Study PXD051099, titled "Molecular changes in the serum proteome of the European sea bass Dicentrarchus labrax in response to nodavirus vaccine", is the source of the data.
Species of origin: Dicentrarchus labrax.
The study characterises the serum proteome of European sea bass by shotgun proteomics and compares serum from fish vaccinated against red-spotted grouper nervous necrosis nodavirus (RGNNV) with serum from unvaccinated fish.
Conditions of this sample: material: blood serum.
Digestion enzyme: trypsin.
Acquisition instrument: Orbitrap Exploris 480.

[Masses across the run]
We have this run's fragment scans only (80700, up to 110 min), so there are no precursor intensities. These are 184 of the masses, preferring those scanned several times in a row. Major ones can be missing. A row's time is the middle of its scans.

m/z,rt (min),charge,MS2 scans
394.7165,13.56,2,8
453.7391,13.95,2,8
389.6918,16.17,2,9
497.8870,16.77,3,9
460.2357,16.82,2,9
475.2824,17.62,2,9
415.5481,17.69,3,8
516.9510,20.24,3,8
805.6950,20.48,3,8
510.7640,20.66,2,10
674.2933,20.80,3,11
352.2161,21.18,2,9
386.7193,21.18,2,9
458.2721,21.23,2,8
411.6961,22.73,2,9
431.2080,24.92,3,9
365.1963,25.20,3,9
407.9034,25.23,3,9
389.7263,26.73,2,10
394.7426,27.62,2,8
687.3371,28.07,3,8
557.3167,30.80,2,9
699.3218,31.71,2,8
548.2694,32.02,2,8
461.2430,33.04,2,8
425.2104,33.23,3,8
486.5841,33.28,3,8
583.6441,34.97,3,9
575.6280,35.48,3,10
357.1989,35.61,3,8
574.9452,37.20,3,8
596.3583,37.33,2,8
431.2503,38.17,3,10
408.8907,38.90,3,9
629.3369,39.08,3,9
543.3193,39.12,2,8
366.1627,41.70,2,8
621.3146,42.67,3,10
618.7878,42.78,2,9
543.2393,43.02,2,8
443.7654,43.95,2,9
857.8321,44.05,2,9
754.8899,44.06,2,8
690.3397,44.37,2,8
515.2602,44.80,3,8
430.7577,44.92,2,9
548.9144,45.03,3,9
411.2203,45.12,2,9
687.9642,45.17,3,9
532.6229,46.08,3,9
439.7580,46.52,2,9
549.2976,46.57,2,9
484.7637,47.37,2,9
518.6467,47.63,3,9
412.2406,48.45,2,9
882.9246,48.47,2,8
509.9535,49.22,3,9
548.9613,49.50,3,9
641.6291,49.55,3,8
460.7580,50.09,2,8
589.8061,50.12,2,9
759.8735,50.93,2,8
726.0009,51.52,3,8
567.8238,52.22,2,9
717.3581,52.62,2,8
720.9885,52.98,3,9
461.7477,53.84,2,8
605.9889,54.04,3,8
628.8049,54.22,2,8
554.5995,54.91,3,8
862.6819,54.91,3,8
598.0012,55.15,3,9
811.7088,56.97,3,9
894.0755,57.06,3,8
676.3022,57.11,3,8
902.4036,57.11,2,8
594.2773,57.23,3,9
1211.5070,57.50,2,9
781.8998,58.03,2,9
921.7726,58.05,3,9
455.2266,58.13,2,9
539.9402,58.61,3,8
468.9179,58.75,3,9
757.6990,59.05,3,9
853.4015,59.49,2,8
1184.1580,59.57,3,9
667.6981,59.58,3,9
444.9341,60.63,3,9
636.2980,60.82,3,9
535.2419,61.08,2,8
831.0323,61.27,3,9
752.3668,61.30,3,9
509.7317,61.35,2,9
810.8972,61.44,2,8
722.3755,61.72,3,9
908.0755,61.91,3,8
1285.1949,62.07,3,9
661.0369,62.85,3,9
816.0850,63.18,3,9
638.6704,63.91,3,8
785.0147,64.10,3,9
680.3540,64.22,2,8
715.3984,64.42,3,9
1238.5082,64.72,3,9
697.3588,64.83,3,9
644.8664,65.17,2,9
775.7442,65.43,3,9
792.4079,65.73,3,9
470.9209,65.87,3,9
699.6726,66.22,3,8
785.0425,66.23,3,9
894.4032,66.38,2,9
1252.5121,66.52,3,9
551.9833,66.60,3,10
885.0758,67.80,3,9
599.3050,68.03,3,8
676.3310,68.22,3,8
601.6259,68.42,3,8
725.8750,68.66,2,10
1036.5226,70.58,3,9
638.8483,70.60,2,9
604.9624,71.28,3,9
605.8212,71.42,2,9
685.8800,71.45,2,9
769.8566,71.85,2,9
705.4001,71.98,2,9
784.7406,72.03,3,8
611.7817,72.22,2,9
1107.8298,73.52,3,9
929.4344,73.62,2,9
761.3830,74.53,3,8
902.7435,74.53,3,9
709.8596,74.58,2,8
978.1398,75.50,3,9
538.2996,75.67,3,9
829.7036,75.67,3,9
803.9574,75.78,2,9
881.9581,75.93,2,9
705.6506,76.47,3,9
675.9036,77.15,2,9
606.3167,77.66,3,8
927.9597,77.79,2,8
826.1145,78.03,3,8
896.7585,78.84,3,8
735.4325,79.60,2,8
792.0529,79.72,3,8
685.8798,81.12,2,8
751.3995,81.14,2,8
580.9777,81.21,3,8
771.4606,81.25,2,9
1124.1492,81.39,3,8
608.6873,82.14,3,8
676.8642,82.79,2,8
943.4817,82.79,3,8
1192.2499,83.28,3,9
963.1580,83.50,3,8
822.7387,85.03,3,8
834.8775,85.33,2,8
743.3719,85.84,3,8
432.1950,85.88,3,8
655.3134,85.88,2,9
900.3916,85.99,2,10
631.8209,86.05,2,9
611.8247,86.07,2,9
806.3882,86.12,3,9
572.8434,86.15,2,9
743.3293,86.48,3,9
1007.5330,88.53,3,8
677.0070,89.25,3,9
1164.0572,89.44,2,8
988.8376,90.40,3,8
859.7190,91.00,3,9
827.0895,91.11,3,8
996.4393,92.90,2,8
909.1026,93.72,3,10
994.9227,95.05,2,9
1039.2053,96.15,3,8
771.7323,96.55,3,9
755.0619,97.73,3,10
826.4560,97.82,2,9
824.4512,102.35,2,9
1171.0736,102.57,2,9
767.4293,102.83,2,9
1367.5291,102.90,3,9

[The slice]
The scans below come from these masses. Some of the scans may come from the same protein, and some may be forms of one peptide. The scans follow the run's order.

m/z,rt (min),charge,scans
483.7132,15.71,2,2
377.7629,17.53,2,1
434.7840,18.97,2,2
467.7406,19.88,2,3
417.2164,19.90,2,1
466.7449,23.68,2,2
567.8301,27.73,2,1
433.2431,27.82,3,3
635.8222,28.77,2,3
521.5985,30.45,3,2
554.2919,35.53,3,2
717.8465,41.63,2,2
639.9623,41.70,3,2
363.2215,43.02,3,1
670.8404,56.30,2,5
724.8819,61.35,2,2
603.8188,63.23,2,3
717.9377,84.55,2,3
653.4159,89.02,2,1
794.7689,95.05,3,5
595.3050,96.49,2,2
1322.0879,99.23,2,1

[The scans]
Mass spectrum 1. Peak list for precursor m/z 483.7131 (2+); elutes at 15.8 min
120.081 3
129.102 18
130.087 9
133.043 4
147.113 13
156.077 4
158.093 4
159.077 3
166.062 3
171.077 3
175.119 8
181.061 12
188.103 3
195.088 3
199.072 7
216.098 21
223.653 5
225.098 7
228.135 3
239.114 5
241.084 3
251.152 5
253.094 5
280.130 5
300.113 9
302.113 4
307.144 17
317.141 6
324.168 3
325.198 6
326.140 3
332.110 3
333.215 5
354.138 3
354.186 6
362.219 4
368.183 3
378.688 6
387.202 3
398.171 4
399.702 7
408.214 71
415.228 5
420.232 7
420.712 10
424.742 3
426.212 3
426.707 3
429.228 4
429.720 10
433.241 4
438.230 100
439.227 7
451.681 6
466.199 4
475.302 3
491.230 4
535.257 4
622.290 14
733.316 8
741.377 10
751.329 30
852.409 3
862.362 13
Peak assignments: 129.102 y1-H2O | 130.087 y1-NH3 | 133.043 Imm-C(cam) | 147.113 y1 | 188.103 a2 | 199.072 b2-NH3 | 216.098 b2 | 307.144 y2 | 317.141 a3 | 332.110 int. ESD | 420.232 y3 | 535.257 y4 | 622.290 y5 | 733.316 y6-H2O | 751.329 y6 | 862.362 y7-NH3
First choice: SQESDLC(cam)K (confident)

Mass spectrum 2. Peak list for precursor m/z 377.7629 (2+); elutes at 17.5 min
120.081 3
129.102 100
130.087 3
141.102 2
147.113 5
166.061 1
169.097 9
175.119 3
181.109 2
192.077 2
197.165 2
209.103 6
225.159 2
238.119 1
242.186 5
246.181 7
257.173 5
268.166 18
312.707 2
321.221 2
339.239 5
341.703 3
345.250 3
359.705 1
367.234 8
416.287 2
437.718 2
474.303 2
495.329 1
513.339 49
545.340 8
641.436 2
Peak assignments: 129.102 y1-H2O | 130.087 y1-NH3 | 147.113 y1 | 225.159 b2-NH3 | 242.186 b2 | 246.181 y2 | 257.173 y5++ | 268.166 int. PAV | 312.707 y6-NH3++ | 321.221 y6++ | 339.239 b3 | 345.250 y3 | 367.234 int. PAVV | 416.287 y4 | 513.339 y5 | 641.436 y6
First choice: LKPAVVK (confident)

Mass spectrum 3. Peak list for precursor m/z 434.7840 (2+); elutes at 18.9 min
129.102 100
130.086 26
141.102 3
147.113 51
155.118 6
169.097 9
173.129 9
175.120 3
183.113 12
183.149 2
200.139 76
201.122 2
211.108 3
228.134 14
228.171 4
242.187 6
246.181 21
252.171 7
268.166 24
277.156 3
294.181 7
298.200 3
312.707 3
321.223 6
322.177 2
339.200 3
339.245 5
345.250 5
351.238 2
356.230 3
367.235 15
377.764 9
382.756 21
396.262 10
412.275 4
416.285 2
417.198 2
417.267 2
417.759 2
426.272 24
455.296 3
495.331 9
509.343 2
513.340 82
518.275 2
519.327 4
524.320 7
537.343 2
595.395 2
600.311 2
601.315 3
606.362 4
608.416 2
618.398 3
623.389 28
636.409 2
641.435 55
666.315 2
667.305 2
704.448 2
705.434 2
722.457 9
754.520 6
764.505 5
Relative to scan 2, the neutral mass is about 114.04 Da heavier. The peaks in common include scan 2's y1, y2, y3, y4, y5, y6 and y6++. Moved by the same mass: scan 2's b2 to 356.230 (b3 here).
Peak assignments: 129.102 y1-H2O | 130.086 y1-NH3 | 141.102 int. PA-CO | 147.113 y1 | 169.097 int. PA | 200.139 a2 | 211.108 b2-NH3 | 228.134 b2 | 228.171 y2-H2O | 242.187 int. LK | 246.181 y2 | 268.166 int. PAV | 312.707 y6-NH3++ | 321.223 y6++ | 339.200 b3-NH3 | 345.250 y3 | 356.230 b3 | 367.235 int. PAVV | 377.764 y7++ | 396.262 int. KPAV | 416.285 y4 | 426.272 prec-NH3++ | 513.340 y5 | 524.320 b5 | 595.395 a6 | 606.362 b6-NH3 | 623.389 b6 | 641.435 y6 | 704.448 b7-H2O | 705.434 b7-NH3 | 722.457 b7 | 754.520 y7
First choice: NLKPAVVK (confident)

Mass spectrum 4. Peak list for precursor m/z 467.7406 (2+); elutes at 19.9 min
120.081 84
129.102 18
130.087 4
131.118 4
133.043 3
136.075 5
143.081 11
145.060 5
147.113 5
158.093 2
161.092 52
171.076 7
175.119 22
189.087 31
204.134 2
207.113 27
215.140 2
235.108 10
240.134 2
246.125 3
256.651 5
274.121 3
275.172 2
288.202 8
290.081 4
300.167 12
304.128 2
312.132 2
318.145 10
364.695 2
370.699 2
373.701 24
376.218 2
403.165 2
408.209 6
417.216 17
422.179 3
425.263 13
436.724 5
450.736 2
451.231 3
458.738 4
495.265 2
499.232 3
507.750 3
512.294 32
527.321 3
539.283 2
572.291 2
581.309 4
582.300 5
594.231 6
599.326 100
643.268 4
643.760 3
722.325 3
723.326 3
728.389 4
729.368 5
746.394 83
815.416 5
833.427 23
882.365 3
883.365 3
Peak assignments: 120.081 Imm-F | 158.093 y1-NH3 | 161.092 a2 | 171.076 b2-H2O | 175.119 y1 | 189.087 b2 | 207.113 int. SF-CO | 235.108 int. SF | 256.651 y4++ | 288.202 y2 | 300.167 y5++ | 312.132 int. SSH | 318.145 b3-H2O | 364.695 y6-H2O++ | 373.701 y6++ | 408.209 y7-H2O++ | 417.216 y7++ | 425.263 y3 | 458.738 prec-H2O++ | 495.265 y4-NH3 | 512.294 y4 | 581.309 y5-H2O | 582.300 y5-NH3 | 599.326 y5 | 728.389 y6-H2O | 729.368 y6-NH3 | 746.394 y6 | 815.416 y7-H2O | 833.427 y7
First choice: TSFSSHIR (confident)
Likely interfering peptide: LC(cam)ELC(cam)KGDC(cam)SR [z=3] - 274.121 b2 | 403.165 b3 | 422.179 y3 | 594.231 y5 | 722.325 y6

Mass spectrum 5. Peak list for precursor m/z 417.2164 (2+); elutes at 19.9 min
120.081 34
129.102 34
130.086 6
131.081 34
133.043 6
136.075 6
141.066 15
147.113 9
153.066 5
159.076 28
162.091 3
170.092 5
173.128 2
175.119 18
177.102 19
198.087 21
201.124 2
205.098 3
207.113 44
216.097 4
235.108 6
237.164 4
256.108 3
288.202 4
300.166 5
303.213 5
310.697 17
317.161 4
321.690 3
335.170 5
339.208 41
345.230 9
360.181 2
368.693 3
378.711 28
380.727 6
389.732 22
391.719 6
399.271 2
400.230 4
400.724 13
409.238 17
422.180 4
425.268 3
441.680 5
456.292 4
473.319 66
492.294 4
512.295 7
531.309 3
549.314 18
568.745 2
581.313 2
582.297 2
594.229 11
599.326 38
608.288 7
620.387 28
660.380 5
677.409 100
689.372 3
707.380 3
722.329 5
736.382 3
Relative to scan 4, this peptide measures about 101.05 Da lighter. Recurring here: scan 4's y1, y2, y4, y5 and y5++.
Peak assignments: 120.081 Imm-F | 175.119 y1 | 207.113 a2 | 235.108 b2 | 288.202 y2 | 300.166 y5++ | 512.295 y4 | 581.313 y5-H2O | 582.297 y5-NH3 | 599.326 y5
First choice: SFSSHIR (leaning)

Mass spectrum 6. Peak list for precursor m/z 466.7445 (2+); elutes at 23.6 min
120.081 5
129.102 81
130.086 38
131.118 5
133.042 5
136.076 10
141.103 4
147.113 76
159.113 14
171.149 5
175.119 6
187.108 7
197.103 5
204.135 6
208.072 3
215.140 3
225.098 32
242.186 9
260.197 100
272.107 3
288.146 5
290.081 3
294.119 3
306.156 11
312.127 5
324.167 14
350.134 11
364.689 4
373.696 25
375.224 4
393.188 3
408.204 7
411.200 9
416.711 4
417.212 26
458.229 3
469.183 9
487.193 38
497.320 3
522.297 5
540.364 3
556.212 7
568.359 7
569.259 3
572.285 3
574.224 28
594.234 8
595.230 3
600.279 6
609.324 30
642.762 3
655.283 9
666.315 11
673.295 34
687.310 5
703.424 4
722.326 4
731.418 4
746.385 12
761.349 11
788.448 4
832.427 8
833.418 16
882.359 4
Peak assignments: 120.081 Imm-F | 129.102 y1-H2O | 130.086 y1-NH3 | 147.113 y1 | 159.113 a2 | 187.108 b2 | 197.103 int. SH-CO | 225.098 int. SH | 242.186 y2-H2O | 260.197 y2 | 306.156 b3-H2O | 324.167 b3 | 350.134 int. SFD | 364.689 y6-H2O++ | 373.696 y6++ | 375.224 y3 | 393.188 b4-H2O | 408.204 y7-H2O++ | 411.200 b4 | 417.212 y7++ | 458.229 prec-NH3++ | 487.193 int. HSFD | 522.297 y4 | 609.324 y5 | 655.283 b6-H2O | 673.295 b6 | 746.385 y6 | 833.418 y7
First choice: VSHSFDIK (confident)

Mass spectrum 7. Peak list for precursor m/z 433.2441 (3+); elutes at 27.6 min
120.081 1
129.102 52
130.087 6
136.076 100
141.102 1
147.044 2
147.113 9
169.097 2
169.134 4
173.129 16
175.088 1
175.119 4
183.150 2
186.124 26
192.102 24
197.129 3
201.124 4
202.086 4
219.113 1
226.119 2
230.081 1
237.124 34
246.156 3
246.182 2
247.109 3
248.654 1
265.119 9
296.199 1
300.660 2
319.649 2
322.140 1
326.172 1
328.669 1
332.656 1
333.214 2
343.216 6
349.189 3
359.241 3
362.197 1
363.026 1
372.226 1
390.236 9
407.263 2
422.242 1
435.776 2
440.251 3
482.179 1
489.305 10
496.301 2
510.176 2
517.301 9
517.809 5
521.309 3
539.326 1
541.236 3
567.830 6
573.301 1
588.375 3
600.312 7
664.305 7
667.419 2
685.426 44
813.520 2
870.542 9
Peak assignments: 129.102 y1-H2O | 130.087 y1-NH3 | 136.076 Imm-Y | 147.113 y1 | 169.134 int. PV-CO | 186.124 int. GK | 197.129 int. PV | 237.124 a2 | 246.182 y2 | 247.109 b2-H2O | 265.119 b2 | 296.199 int. PVV | 322.140 int. TYG | 333.214 y3 | 343.216 y7++ | 349.189 int. YGK | 372.226 y4-H2O | 390.236 y4 | 407.263 y8++ | 435.776 y9++ | 440.251 int. PVVGS | 489.305 y5 | 567.830 y11++ | 588.375 y6 | 667.419 y7-H2O | 685.426 y7 | 813.520 y8 | 870.542 y9
First choice: YTYGKPVVGSVK (confident)

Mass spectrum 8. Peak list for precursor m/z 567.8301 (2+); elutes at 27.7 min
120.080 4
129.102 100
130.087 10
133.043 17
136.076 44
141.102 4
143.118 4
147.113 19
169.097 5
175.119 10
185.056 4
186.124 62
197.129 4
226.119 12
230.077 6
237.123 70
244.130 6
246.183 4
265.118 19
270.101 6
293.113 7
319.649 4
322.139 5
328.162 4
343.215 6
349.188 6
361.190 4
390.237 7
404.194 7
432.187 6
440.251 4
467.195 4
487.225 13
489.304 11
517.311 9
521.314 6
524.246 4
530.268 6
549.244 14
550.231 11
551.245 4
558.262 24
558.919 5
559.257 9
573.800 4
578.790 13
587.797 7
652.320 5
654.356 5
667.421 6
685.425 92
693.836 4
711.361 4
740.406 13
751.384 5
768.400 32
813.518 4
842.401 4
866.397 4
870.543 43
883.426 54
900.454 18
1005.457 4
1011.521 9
Compared with scan 7, this peptide measures about 163.06 Da lighter. Recurring here: that scan's y1, y2, y4, y5, y7, y7++, y8 and y9.
Peak assignments: 129.102 y1-H2O | 130.087 y1-NH3 | 136.076 Imm-Y | 147.113 y1 | 226.119 int. VGS-H2O | 237.123 a2 | 244.130 int. VGS | 246.183 y2 | 265.118 b2 | 322.139 b3 | 343.215 y7++ | 349.188 int. YGK | 390.237 y4 | 440.251 int. PVVGS | 489.304 y5 | 517.311 y10++ | 530.268 b5-NH3 | 667.421 y7-H2O | 685.425 y7 | 813.518 y8 | 870.543 y9
First choice: TYGKPVVGSVK (confident)

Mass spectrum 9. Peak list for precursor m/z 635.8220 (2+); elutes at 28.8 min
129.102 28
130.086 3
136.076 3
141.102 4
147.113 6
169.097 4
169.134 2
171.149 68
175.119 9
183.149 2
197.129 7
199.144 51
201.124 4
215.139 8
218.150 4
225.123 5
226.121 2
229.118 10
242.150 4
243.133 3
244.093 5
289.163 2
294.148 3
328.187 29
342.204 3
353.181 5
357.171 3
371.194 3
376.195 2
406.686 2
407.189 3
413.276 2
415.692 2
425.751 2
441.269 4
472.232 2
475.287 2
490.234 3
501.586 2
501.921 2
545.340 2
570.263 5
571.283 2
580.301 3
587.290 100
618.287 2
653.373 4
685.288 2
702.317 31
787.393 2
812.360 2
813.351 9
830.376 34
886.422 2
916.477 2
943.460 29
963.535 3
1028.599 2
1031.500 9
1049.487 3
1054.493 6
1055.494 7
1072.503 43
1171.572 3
Peak assignments: 171.149 a2 | 175.119 y1 | 199.144 b2 | 201.124 int. VE-CO | 215.139 int. EL-CO | 225.123 int. EL-H2O | 229.118 int. VE | 242.150 int. LQ | 243.133 int. EL | 244.093 int. QD | 289.163 y2 | 294.148 y5++ | 328.187 b3 | 342.204 int. VEL | 353.181 int. ELQ-H2O | 371.194 int. ELQ | 376.195 y3 | 406.686 y7-H2O++ | 413.276 a4 | 415.692 y7++ | 441.269 b4 | 472.232 y8++ | 490.234 y4 | 570.263 y5-NH3 | 587.290 y5 | 685.288 y6-NH3 | 702.317 y6 | 812.360 y7-H2O | 813.351 y7-NH3 | 830.376 y7 | 943.460 y8 | 1054.493 y9-H2O | 1055.494 y9-H2O isotope | 1072.503 y9 | 1171.572 y10
First choice: VVELQDPNSNR (confident)

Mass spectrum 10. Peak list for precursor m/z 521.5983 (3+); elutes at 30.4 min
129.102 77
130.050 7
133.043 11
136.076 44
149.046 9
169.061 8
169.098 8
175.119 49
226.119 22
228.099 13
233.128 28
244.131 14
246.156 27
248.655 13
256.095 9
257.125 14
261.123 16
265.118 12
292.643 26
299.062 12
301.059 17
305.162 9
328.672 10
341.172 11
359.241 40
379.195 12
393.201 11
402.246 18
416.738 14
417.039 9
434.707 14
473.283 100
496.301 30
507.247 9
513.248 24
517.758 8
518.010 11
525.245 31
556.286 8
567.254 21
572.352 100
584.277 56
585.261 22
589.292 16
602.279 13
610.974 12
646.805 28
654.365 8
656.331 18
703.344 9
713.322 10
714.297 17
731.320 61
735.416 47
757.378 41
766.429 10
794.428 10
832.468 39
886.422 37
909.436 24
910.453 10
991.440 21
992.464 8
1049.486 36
Peak assignments: 136.076 Imm-Y | 175.119 y1 | 233.128 int. PY-CO | 261.123 int. PY | 402.246 y3 | 416.738 y7++ | 473.283 y4 | 572.352 y5 | 602.279 b5 | 714.297 b6-NH3 | 731.320 b6 | 735.416 y6 | 832.468 y7 | 991.440 b8
First choice: KTEENEPYVANLR (confident)

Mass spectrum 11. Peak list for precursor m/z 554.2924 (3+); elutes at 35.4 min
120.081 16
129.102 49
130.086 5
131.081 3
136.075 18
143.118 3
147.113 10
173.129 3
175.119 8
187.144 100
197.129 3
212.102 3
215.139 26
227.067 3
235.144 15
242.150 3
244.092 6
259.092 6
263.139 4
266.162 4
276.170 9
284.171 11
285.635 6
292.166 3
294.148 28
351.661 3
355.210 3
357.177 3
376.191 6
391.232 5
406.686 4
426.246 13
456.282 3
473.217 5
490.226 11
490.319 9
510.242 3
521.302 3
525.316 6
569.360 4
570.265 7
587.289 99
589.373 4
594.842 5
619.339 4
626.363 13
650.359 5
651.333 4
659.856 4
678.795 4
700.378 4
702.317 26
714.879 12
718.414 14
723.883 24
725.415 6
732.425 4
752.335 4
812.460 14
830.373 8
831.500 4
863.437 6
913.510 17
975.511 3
Compared with scan 9, the neutral mass is about 390.23 Da heavier. Recurring here: that scan's y1, y3, y5, y5++, y6 and y7. Moved by the same mass: that scan's b2 to 589.373 (b5 here), b3 to 718.414 (b6 here), b4 to 831.500 (b7 here).
Peak assignments: 136.075 Imm-Y | 175.119 y1 | 235.144 a2 | 263.139 b2 | 285.635 y5-NH3++ | 294.148 y5++ | 351.661 y6++ | 357.177 int. LQD | 376.191 y3 | 391.232 b3 | 406.686 y7-H2O++ | 456.282 int. KVVE | 570.265 y5-NH3 | 587.289 y5 | 589.373 b5 | 702.317 y6 | 718.414 b6 | 830.373 y7 | 831.500 b7
First choice: VYKVVELQDPNSNR (confident)
Likely interfering peptide: TLEEFKTSVTVAAHK [z=3] - 147.113 y1 | 215.139 b2 | 284.171 y2 | 355.210 y3 | 426.246 y4 | 525.316 y5 | 626.363 y6 | 812.460 y8 | 913.510 y9

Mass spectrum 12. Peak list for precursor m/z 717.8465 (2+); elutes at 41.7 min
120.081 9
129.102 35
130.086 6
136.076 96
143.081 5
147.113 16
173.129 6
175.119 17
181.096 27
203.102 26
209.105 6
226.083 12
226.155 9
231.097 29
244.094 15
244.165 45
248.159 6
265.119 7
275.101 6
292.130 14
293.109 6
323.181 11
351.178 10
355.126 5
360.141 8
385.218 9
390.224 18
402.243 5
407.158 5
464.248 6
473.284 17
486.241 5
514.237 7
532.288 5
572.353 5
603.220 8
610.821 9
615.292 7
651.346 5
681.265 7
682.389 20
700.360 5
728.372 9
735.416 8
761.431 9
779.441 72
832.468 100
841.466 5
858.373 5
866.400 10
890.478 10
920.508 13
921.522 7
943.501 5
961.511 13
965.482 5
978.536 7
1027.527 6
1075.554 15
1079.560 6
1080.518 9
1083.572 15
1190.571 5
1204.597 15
Compared with scan 10, this peptide measures about 128.09 Da lighter. Shared peaks include that scan's y1, y3, y4, y5, y6 and y7.
Peak assignments: 136.076 Imm-Y | 175.119 y1 | 203.102 a2 | 226.083 int. EN-H2O | 231.097 b2 | 244.094 int. EN | 360.141 b3 | 385.218 y3-NH3 | 402.243 y3 | 473.284 y4 | 572.353 y5 | 735.416 y6 | 832.468 y7 | 943.501 y8-H2O | 961.511 y8 | 1075.554 y9 | 1204.597 y10
First choice: TEENEPYVANLR (confident)

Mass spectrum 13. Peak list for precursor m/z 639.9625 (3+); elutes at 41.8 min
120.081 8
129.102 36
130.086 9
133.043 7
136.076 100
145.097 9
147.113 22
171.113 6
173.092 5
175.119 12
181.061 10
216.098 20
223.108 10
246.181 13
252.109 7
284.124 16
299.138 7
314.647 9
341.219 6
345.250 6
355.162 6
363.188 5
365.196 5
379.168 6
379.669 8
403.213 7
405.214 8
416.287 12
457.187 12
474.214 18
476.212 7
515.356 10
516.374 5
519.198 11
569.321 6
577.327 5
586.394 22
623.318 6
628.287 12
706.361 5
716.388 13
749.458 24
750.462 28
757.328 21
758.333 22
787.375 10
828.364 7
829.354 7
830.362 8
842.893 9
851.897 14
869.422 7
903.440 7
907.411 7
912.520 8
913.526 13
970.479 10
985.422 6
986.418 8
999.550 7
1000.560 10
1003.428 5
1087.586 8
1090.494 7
Peak assignments: 129.102 y1-H2O | 130.086 y1-NH3 | 133.043 Imm-C(cam) | 136.076 Imm-Y | 147.113 y1 | 173.092 y3-H2O++ | 216.098 b2 | 363.188 y3 | 706.361 y6 | 787.375 y13++ | 842.893 y14-H2O++ | 851.897 y14++ | 869.422 y7 | 907.411 y15-NH3++ | 970.479 y8
First choice: SQESDLC(cam)KTYELTTDK (confident)

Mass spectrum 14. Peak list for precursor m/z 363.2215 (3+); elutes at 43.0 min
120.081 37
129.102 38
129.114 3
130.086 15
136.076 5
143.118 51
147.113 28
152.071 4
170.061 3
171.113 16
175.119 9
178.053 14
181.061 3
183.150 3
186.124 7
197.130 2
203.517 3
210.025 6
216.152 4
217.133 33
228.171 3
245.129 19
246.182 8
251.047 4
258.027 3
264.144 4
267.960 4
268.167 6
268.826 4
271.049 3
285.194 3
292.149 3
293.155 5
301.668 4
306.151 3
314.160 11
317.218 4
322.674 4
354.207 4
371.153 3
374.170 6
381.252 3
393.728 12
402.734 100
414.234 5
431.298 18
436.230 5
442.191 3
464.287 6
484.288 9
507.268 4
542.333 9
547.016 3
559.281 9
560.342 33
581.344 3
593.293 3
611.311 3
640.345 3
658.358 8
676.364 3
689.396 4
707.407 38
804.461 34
Peak assignments: 120.081 Imm-F | 129.102 y1-H2O | 130.086 y1-NH3 | 143.118 a2 | 147.113 y1 | 171.113 b2 | 186.124 int. GK | 216.152 y4++ | 217.133 int. PF-CO | 228.171 y2-H2O | 245.129 int. PF | 246.182 y2 | 268.167 int. GIP | 268.826 y7+++ | 285.194 int. GKV | 354.207 y6++ | 374.170 int. PFE | 381.252 b4 | 393.728 y7-H2O++ | 402.734 y7++ | 414.234 int. EGKV | 431.298 y4 | 542.333 y5-H2O | 560.342 y5 | 658.358 int. PFEGKV | 689.396 y6-H2O | 707.407 y6 | 804.461 y7
First choice: LGIPFEGKVK (confident)

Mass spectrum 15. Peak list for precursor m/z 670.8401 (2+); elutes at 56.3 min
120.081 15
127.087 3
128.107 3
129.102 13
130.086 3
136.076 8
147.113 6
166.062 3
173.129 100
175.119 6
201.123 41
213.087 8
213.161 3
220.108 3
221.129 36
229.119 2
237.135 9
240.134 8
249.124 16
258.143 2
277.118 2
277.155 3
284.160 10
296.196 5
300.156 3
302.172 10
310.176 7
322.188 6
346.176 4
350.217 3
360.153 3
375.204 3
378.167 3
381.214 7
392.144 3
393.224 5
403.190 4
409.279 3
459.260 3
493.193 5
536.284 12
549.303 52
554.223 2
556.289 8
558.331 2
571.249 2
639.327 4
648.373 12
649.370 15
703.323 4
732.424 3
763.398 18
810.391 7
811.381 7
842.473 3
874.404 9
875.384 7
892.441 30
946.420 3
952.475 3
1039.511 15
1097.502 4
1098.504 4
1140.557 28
Peak assignments: 120.081 Imm-F | 129.102 y1-H2O | 130.086 y1-NH3 | 136.076 Imm-Y | 147.113 y1 | 173.129 a2 | 201.123 b2 | 221.129 int. TF-CO | 240.134 int. PAA | 249.124 int. TF | 277.118 int. FE | 284.160 b3-H2O | 302.172 b3 | 310.176 y2 | 360.153 int. TFE-H2O | 378.167 int. TFE | 381.214 y3 | 392.144 int. FED | 493.193 int. TFED | 549.303 y5 | 648.373 y6 | 763.398 y7 | 892.441 y8 | 1039.511 y9 | 1140.557 y10
First choice: TVTFEDVPAAYK (confident)
Likely interfering peptide: VHLDAITSDNAGNM(ox)YAFR [z=3] - 175.119 y1 | 237.135 b2 | 322.188 y2 | 350.217 b3 | 393.224 y3 | 536.284 b5 | 556.289 y4 | 649.370 b6 | 703.323 y5 | 952.475 b9

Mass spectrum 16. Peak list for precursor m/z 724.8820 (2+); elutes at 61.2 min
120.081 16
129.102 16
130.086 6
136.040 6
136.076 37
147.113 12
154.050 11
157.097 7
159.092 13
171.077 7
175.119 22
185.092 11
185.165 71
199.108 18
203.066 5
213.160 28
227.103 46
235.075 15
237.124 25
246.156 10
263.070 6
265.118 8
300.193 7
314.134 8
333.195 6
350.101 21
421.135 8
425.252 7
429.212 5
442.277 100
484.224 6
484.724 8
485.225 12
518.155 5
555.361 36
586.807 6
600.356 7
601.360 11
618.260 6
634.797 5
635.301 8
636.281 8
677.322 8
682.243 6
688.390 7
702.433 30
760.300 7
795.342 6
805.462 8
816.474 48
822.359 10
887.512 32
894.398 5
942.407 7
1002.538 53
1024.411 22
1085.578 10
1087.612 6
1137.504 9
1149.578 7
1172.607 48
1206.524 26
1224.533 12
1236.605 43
Peak assignments: 120.081 Imm-F | 175.119 y1 | 185.165 a2 | 213.160 b2 | 235.075 int. SM(ox) | 246.156 y2 | 263.070 int. M(ox)D | 300.193 b3 | 350.101 int. SM(ox)D | 425.252 y4-NH3 | 442.277 y4 | 555.361 y5 | 702.433 y6 | 816.474 y7 | 887.512 y8 | 894.398 b8 | 1002.538 y9 | 1085.578 y10-CH4SO | 1149.578 y10 | 1172.607 y11-CH4SO | 1236.605 y11
First choice: IVSM(ox)DANFLPVAR (confident)

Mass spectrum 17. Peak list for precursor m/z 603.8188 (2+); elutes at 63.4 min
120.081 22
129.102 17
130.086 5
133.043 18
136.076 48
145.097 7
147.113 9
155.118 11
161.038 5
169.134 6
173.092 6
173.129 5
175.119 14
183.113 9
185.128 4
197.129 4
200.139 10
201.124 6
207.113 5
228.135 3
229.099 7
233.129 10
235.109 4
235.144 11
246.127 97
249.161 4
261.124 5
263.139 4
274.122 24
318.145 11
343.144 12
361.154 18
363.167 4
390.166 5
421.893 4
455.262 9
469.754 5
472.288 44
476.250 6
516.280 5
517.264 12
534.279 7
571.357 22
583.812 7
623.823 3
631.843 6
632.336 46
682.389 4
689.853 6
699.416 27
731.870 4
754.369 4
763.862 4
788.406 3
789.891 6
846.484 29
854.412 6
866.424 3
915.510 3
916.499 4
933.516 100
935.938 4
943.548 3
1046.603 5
Peak assignments: 120.081 Imm-F | 133.043 a1 | 169.134 int. VP-CO | 173.129 int. LS-CO | 175.119 y1 | 183.113 int. LS-H2O | 197.129 int. VP | 200.139 int. QV-CO | 201.124 int. LS | 207.113 int. SF-CO | 228.135 int. QV | 235.109 int. SF | 246.127 a2 | 274.122 b2 | 343.144 b3-H2O | 361.154 b3 | 363.167 int. SFQ | 455.262 y4-NH3 | 472.288 y4 | 476.250 int. LSFQ | 571.357 y5 | 682.389 y6-NH3 | 699.416 y6 | 846.484 y7 | 915.510 y8-H2O | 933.516 y8 | 1046.603 y9
First choice: C(cam)LSFQVPTVR (confident)

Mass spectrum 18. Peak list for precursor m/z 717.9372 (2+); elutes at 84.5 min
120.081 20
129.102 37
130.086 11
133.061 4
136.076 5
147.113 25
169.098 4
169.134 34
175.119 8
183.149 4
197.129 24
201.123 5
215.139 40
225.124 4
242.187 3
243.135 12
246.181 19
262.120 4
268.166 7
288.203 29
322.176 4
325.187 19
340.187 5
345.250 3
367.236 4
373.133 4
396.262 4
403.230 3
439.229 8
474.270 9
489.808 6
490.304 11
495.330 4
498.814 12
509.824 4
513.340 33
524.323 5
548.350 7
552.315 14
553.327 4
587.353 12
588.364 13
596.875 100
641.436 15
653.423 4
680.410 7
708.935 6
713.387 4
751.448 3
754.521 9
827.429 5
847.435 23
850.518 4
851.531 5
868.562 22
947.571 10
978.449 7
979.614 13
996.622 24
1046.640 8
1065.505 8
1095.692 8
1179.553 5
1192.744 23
Compared with scan 3, this peptide measures about 566.31 Da heavier. Recurring here: scan 3's y1, y2, y3, y5, y6 and y7.
Peak assignments: 129.102 y1-H2O | 130.086 y1-NH3 | 147.113 y1 | 169.098 int. PA | 169.134 int. PV-CO | 197.129 int. PV | 215.139 a2 | 225.124 b2-H2O | 242.187 int. LK | 243.135 b2 | 246.181 y2 | 268.166 int. PAV | 322.176 b3-H2O | 325.187 int. PVQ | 340.187 b3 | 345.250 y3 | 367.236 int. PAVV | 396.262 int. KPAV | 439.229 int. PVQN | 490.304 y9-NH3++ | 498.814 y9++ | 513.340 y5 | 548.350 y10++ | 552.315 int. PVQNL | 588.364 y11-NH3++ | 596.875 y11++ | 641.436 y6 | 653.423 y12++ | 680.410 int. PVQNLK | 708.935 prec-H2O++ | 754.521 y7 | 851.531 y8-NH3 | 868.562 y8 | 996.622 y9 | 1095.692 y10 | 1192.744 y11
First choice: ELPVQNLKPAVVK (confident)

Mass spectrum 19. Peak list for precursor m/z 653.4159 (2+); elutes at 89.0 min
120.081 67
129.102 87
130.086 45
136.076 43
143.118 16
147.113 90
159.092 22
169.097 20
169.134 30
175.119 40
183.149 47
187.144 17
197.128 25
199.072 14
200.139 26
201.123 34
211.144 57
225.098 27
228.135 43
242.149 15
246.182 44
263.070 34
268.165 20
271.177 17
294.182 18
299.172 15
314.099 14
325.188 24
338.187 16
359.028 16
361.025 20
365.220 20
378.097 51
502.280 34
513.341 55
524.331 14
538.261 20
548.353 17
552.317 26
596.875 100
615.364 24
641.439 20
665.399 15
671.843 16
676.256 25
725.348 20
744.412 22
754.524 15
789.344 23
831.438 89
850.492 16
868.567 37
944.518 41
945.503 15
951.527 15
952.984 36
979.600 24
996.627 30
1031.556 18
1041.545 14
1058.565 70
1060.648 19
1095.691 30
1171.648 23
Compared with scan 18, the neutral mass is about 129.04 Da lighter. The peaks in common include scan 18's y5, y6, y7, y8, y9, y10, y10++ and y11++. Shifted by that mass: that scan's b3 to 211.144 (b2 here).
Peak assignments: 129.102 y1-H2O | 130.086 y1-NH3 | 147.113 y1 | 183.149 a2 | 211.144 b2 | 246.182 y2 | 268.165 int. PAV | 325.188 int. PVQ | 513.341 y5 | 548.353 y10++ | 552.317 b5 | 596.875 y11++ | 641.439 y6 | 665.399 b6 | 754.524 y7 | 868.567 y8 | 979.600 y9-NH3 | 996.627 y9 | 1060.648 b10 | 1095.691 y10
First choice: LPVQNLKPAVVK (confident)

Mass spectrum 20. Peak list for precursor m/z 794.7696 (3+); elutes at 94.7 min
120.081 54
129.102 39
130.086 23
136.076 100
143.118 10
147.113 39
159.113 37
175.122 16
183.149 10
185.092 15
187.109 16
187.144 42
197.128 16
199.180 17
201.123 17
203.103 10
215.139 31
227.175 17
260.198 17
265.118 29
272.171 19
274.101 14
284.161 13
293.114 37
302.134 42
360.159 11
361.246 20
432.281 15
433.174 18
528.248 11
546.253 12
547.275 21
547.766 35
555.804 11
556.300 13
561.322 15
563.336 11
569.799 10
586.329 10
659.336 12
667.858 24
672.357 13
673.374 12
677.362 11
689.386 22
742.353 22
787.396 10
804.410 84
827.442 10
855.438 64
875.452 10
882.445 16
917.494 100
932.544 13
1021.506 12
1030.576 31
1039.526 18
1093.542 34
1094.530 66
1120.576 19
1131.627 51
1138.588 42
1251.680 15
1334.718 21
Peak assignments: 129.102 y1-H2O | 130.086 y1-NH3 | 136.076 Imm-Y | 147.113 y1 | 159.113 int. SV-CO | 185.092 int. PS | 187.109 int. SV | 187.144 int. IT-CO | 197.128 int. IT-H2O | 199.180 int. IL-CO | 215.139 int. IT | 227.175 int. IL | 260.198 y2 | 265.118 a2 | 284.161 int. PSV | 293.114 b2 | 302.134 int. EAT | 361.246 y3 | 432.281 y4 | 561.322 y5 | 569.799 b10++ | 667.858 b12-H2O++ | 672.357 y6-NH3 | 689.386 y6 | 742.353 b6 | 804.410 y7 | 827.442 a7 | 855.438 b7 | 917.494 y8 | 1021.506 b9-H2O | 1030.576 y9 | 1039.526 b9 | 1120.576 b10-H2O | 1131.627 y10 | 1138.588 b10 | 1251.680 b11 | 1334.718 b12-H2O
First choice: YEVNVHLPSVITILDQEATLK (confident)

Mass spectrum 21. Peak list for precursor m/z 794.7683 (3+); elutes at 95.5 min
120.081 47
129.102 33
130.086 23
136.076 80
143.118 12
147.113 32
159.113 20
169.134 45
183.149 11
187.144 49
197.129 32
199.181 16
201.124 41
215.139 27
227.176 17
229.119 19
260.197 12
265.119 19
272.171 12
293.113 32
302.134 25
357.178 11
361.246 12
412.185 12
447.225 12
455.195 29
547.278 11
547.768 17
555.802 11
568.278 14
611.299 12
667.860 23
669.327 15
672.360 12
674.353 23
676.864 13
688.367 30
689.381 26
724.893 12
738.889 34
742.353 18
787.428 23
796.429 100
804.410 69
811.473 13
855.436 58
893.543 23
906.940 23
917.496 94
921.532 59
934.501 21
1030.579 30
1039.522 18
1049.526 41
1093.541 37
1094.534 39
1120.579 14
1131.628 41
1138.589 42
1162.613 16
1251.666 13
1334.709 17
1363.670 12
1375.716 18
The same precursor as scan 20. The peaks in common include that scan's y1, y2, y3, y6, y7, y8, y9 and y10.
Peak assignments: 129.102 y1-H2O | 130.086 y1-NH3 | 136.076 Imm-Y | 147.113 y1 | 187.144 int. IT-CO | 197.129 int. IT-H2O | 199.181 int. IL-CO | 201.124 int. EV-CO | 215.139 int. IT | 227.176 int. IL | 229.119 int. EV | 260.197 y2 | 265.119 a2 | 293.113 b2 | 302.134 int. EAT | 357.178 int. LDQ | 361.246 y3 | 667.860 b12-H2O++ | 672.360 y6-NH3 | 676.864 b12++ | 689.381 y6 | 724.893 b13-NH3++ | 742.353 b6 | 804.410 y7 | 855.436 b7 | 917.496 y8 | 1030.579 y9 | 1039.522 b9 | 1120.579 b10-H2O | 1131.628 y10 | 1138.589 b10 | 1251.666 b11 | 1334.709 b12-H2O
First choice: YEVNVHLPSVITILDQEATLK (confident)

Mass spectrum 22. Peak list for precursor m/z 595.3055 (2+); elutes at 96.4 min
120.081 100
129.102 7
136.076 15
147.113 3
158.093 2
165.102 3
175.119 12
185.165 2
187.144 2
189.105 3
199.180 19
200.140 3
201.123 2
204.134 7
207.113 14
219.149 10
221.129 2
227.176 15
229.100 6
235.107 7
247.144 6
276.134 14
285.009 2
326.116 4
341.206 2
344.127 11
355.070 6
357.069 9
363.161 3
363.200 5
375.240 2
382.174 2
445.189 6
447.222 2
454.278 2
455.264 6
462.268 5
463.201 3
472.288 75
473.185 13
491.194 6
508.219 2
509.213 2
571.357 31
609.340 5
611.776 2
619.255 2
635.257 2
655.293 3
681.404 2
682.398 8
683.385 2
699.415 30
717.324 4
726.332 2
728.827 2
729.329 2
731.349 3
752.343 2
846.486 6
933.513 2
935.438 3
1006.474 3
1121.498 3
Compared with scan 17, the neutral mass is about 17.03 Da lighter. Recurring here: scan 17's y1, y4, y5, y6, y7 and y8. Shifted by that mass: scan 17's b3 to 344.127.
Peak assignments: 120.081 Imm-F | 158.093 y1-NH3 | 175.119 y1 | 201.123 int. LS | 207.113 int. SF-CO | 229.100 a2 | 235.107 int. SF | 276.134 int. FQ | 326.116 b3-H2O | 341.206 y6-H2O++ | 344.127 b3 | 454.278 y4-H2O | 455.264 y4-NH3 | 463.201 a4 | 472.288 y4 | 473.185 b4-H2O | 491.194 b4 | 571.357 y5 | 619.255 b5 | 681.404 y6-H2O | 699.415 y6 | 846.486 y7 | 933.513 y8
First choice: C(pyrocam)LSFQVPTVR (leaning)

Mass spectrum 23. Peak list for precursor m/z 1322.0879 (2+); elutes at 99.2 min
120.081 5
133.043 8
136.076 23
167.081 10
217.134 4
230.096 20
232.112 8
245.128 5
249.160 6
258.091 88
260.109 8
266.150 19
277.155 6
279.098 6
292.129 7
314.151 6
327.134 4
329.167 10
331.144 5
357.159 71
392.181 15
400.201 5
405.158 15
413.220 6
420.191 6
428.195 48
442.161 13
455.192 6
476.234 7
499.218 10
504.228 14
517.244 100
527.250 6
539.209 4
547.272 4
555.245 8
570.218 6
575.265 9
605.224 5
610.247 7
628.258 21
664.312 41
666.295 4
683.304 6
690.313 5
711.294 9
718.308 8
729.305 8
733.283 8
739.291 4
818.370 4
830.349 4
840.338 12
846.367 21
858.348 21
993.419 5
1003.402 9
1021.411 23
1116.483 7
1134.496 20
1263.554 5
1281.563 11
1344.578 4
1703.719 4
Peak assignments: 120.081 Imm-F | 133.043 Imm-C(cam) | 136.076 Imm-Y | 249.160 a2 | 277.155 b2 | 331.144 int. C(cam)VA | 357.159 int. PC(cam)V | 392.181 b3 | 405.158 int. FPC(cam) | 420.191 y4 | 428.195 int. PC(cam)VA | 442.161 int. YDY | 455.192 int. YYQ | 499.218 int. PSDQA | 504.228 int. FPC(cam)V | 517.244 y5 | 527.250 a4 | 555.245 b4 | 570.218 int. DYYQ | 605.224 int. YDYY | 628.258 int. PSDQAE | 664.312 y6 | 690.313 a5 | 718.308 b5 | 818.370 a6 | 846.367 b6 | 1344.578 b11 | 1703.719 b14
First choice: IYDYYQPSDQAETEYIFPC(cam)VAA (fairly confident)

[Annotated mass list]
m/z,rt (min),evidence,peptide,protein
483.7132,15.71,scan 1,SQESDLC(cam)K,Alpha-2-macroglobulin (A0A8P4G962)
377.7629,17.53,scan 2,LKPAVVK,Alpha-2-macroglobulin (A0A8P4G730)
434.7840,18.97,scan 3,NLKPAVVK,Alpha-2-macroglobulin (A0A8P4G730)
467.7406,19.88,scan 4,TSFSSHIR,Alpha-2-macroglobulin (A0A8P4G962)
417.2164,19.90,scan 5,SFSSHIR (uncertain),"Alpha-2-macroglobulin (A0A8P4G962), if the peptide is right"
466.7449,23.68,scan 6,VSHSFDIK,Alpha-2-macroglobulin (A0A8P4G962)
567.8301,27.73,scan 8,TYGKPVVGSVK,Alpha-2-macroglobulin (A0A8P4G962)
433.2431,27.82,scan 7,YTYGKPVVGSVK,Alpha-2-macroglobulin (A0A8P4G962)
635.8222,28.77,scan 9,VVELQDPNSNR,Alpha-2-macroglobulin (A0A8P4G962)
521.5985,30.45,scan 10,KTEENEPYVANLR,Alpha-2-macroglobulin (A0A8P4G962)
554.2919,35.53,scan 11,VYKVVELQDPNSNR,Alpha-2-macroglobulin (A0A8P4G962)
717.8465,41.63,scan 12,TEENEPYVANLR,Alpha-2-macroglobulin (A0A8P4G962)
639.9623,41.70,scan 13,SQESDLC(cam)KTYELTTDK,Alpha-2-macroglobulin (A0A8P4G962)
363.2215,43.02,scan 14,LGIPFEGKVK,Alpha-2-macroglobulin (A0A8P4G962)
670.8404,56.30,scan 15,TVTFEDVPAAYK,Alpha-2-macroglobulin (A0A8P4G962)
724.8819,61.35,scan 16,IVSM(ox)DANFLPVAR,Alpha-2-macroglobulin (A0A8P4G962)
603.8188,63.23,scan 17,C(cam)LSFQVPTVR,Alpha-2-macroglobulin (A0A8P4G962)
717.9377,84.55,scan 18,ELPVQNLKPAVVK,Alpha-2-macroglobulin (A0A8P4G730)
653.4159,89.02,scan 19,LPVQNLKPAVVK,Alpha-2-macroglobulin (A0A8P4G730)
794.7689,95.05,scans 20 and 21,YEVNVHLPSVITILDQEATLK,Alpha-2-macroglobulin (A0A8P4G962)
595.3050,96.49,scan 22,C(pyrocam)LSFQVPTVR (uncertain),"Alpha-2-macroglobulin (A0A8P4G962), if the peptide is right"
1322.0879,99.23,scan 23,IYDYYQPSDQAETEYIFPC(cam)VAA,Alpha-2-macroglobulin (A0A8P4G730)

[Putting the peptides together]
- Scans 1, 4, 6, 7, 8, 9, 10, 11, 12, 13, 14, 15, 16, 17, 20 and 21: 15 peptides of Alpha-2-macroglobulin (LOC127362918, A0A8P4G962). These scans cover residues 84-93, 145-171, 212-219, 226-246, 251-262, 278-293, 338-367 and 422-434 of its 1506 residues. Scans 5 and 22 may belong here too.
- Scans 2, 3, 18, 19 and 23: 5 peptides of Alpha-2-macroglobulin (LOC127362165, A0A8P4G730). These scans cover residues 1426-1460 of its 1460 residues.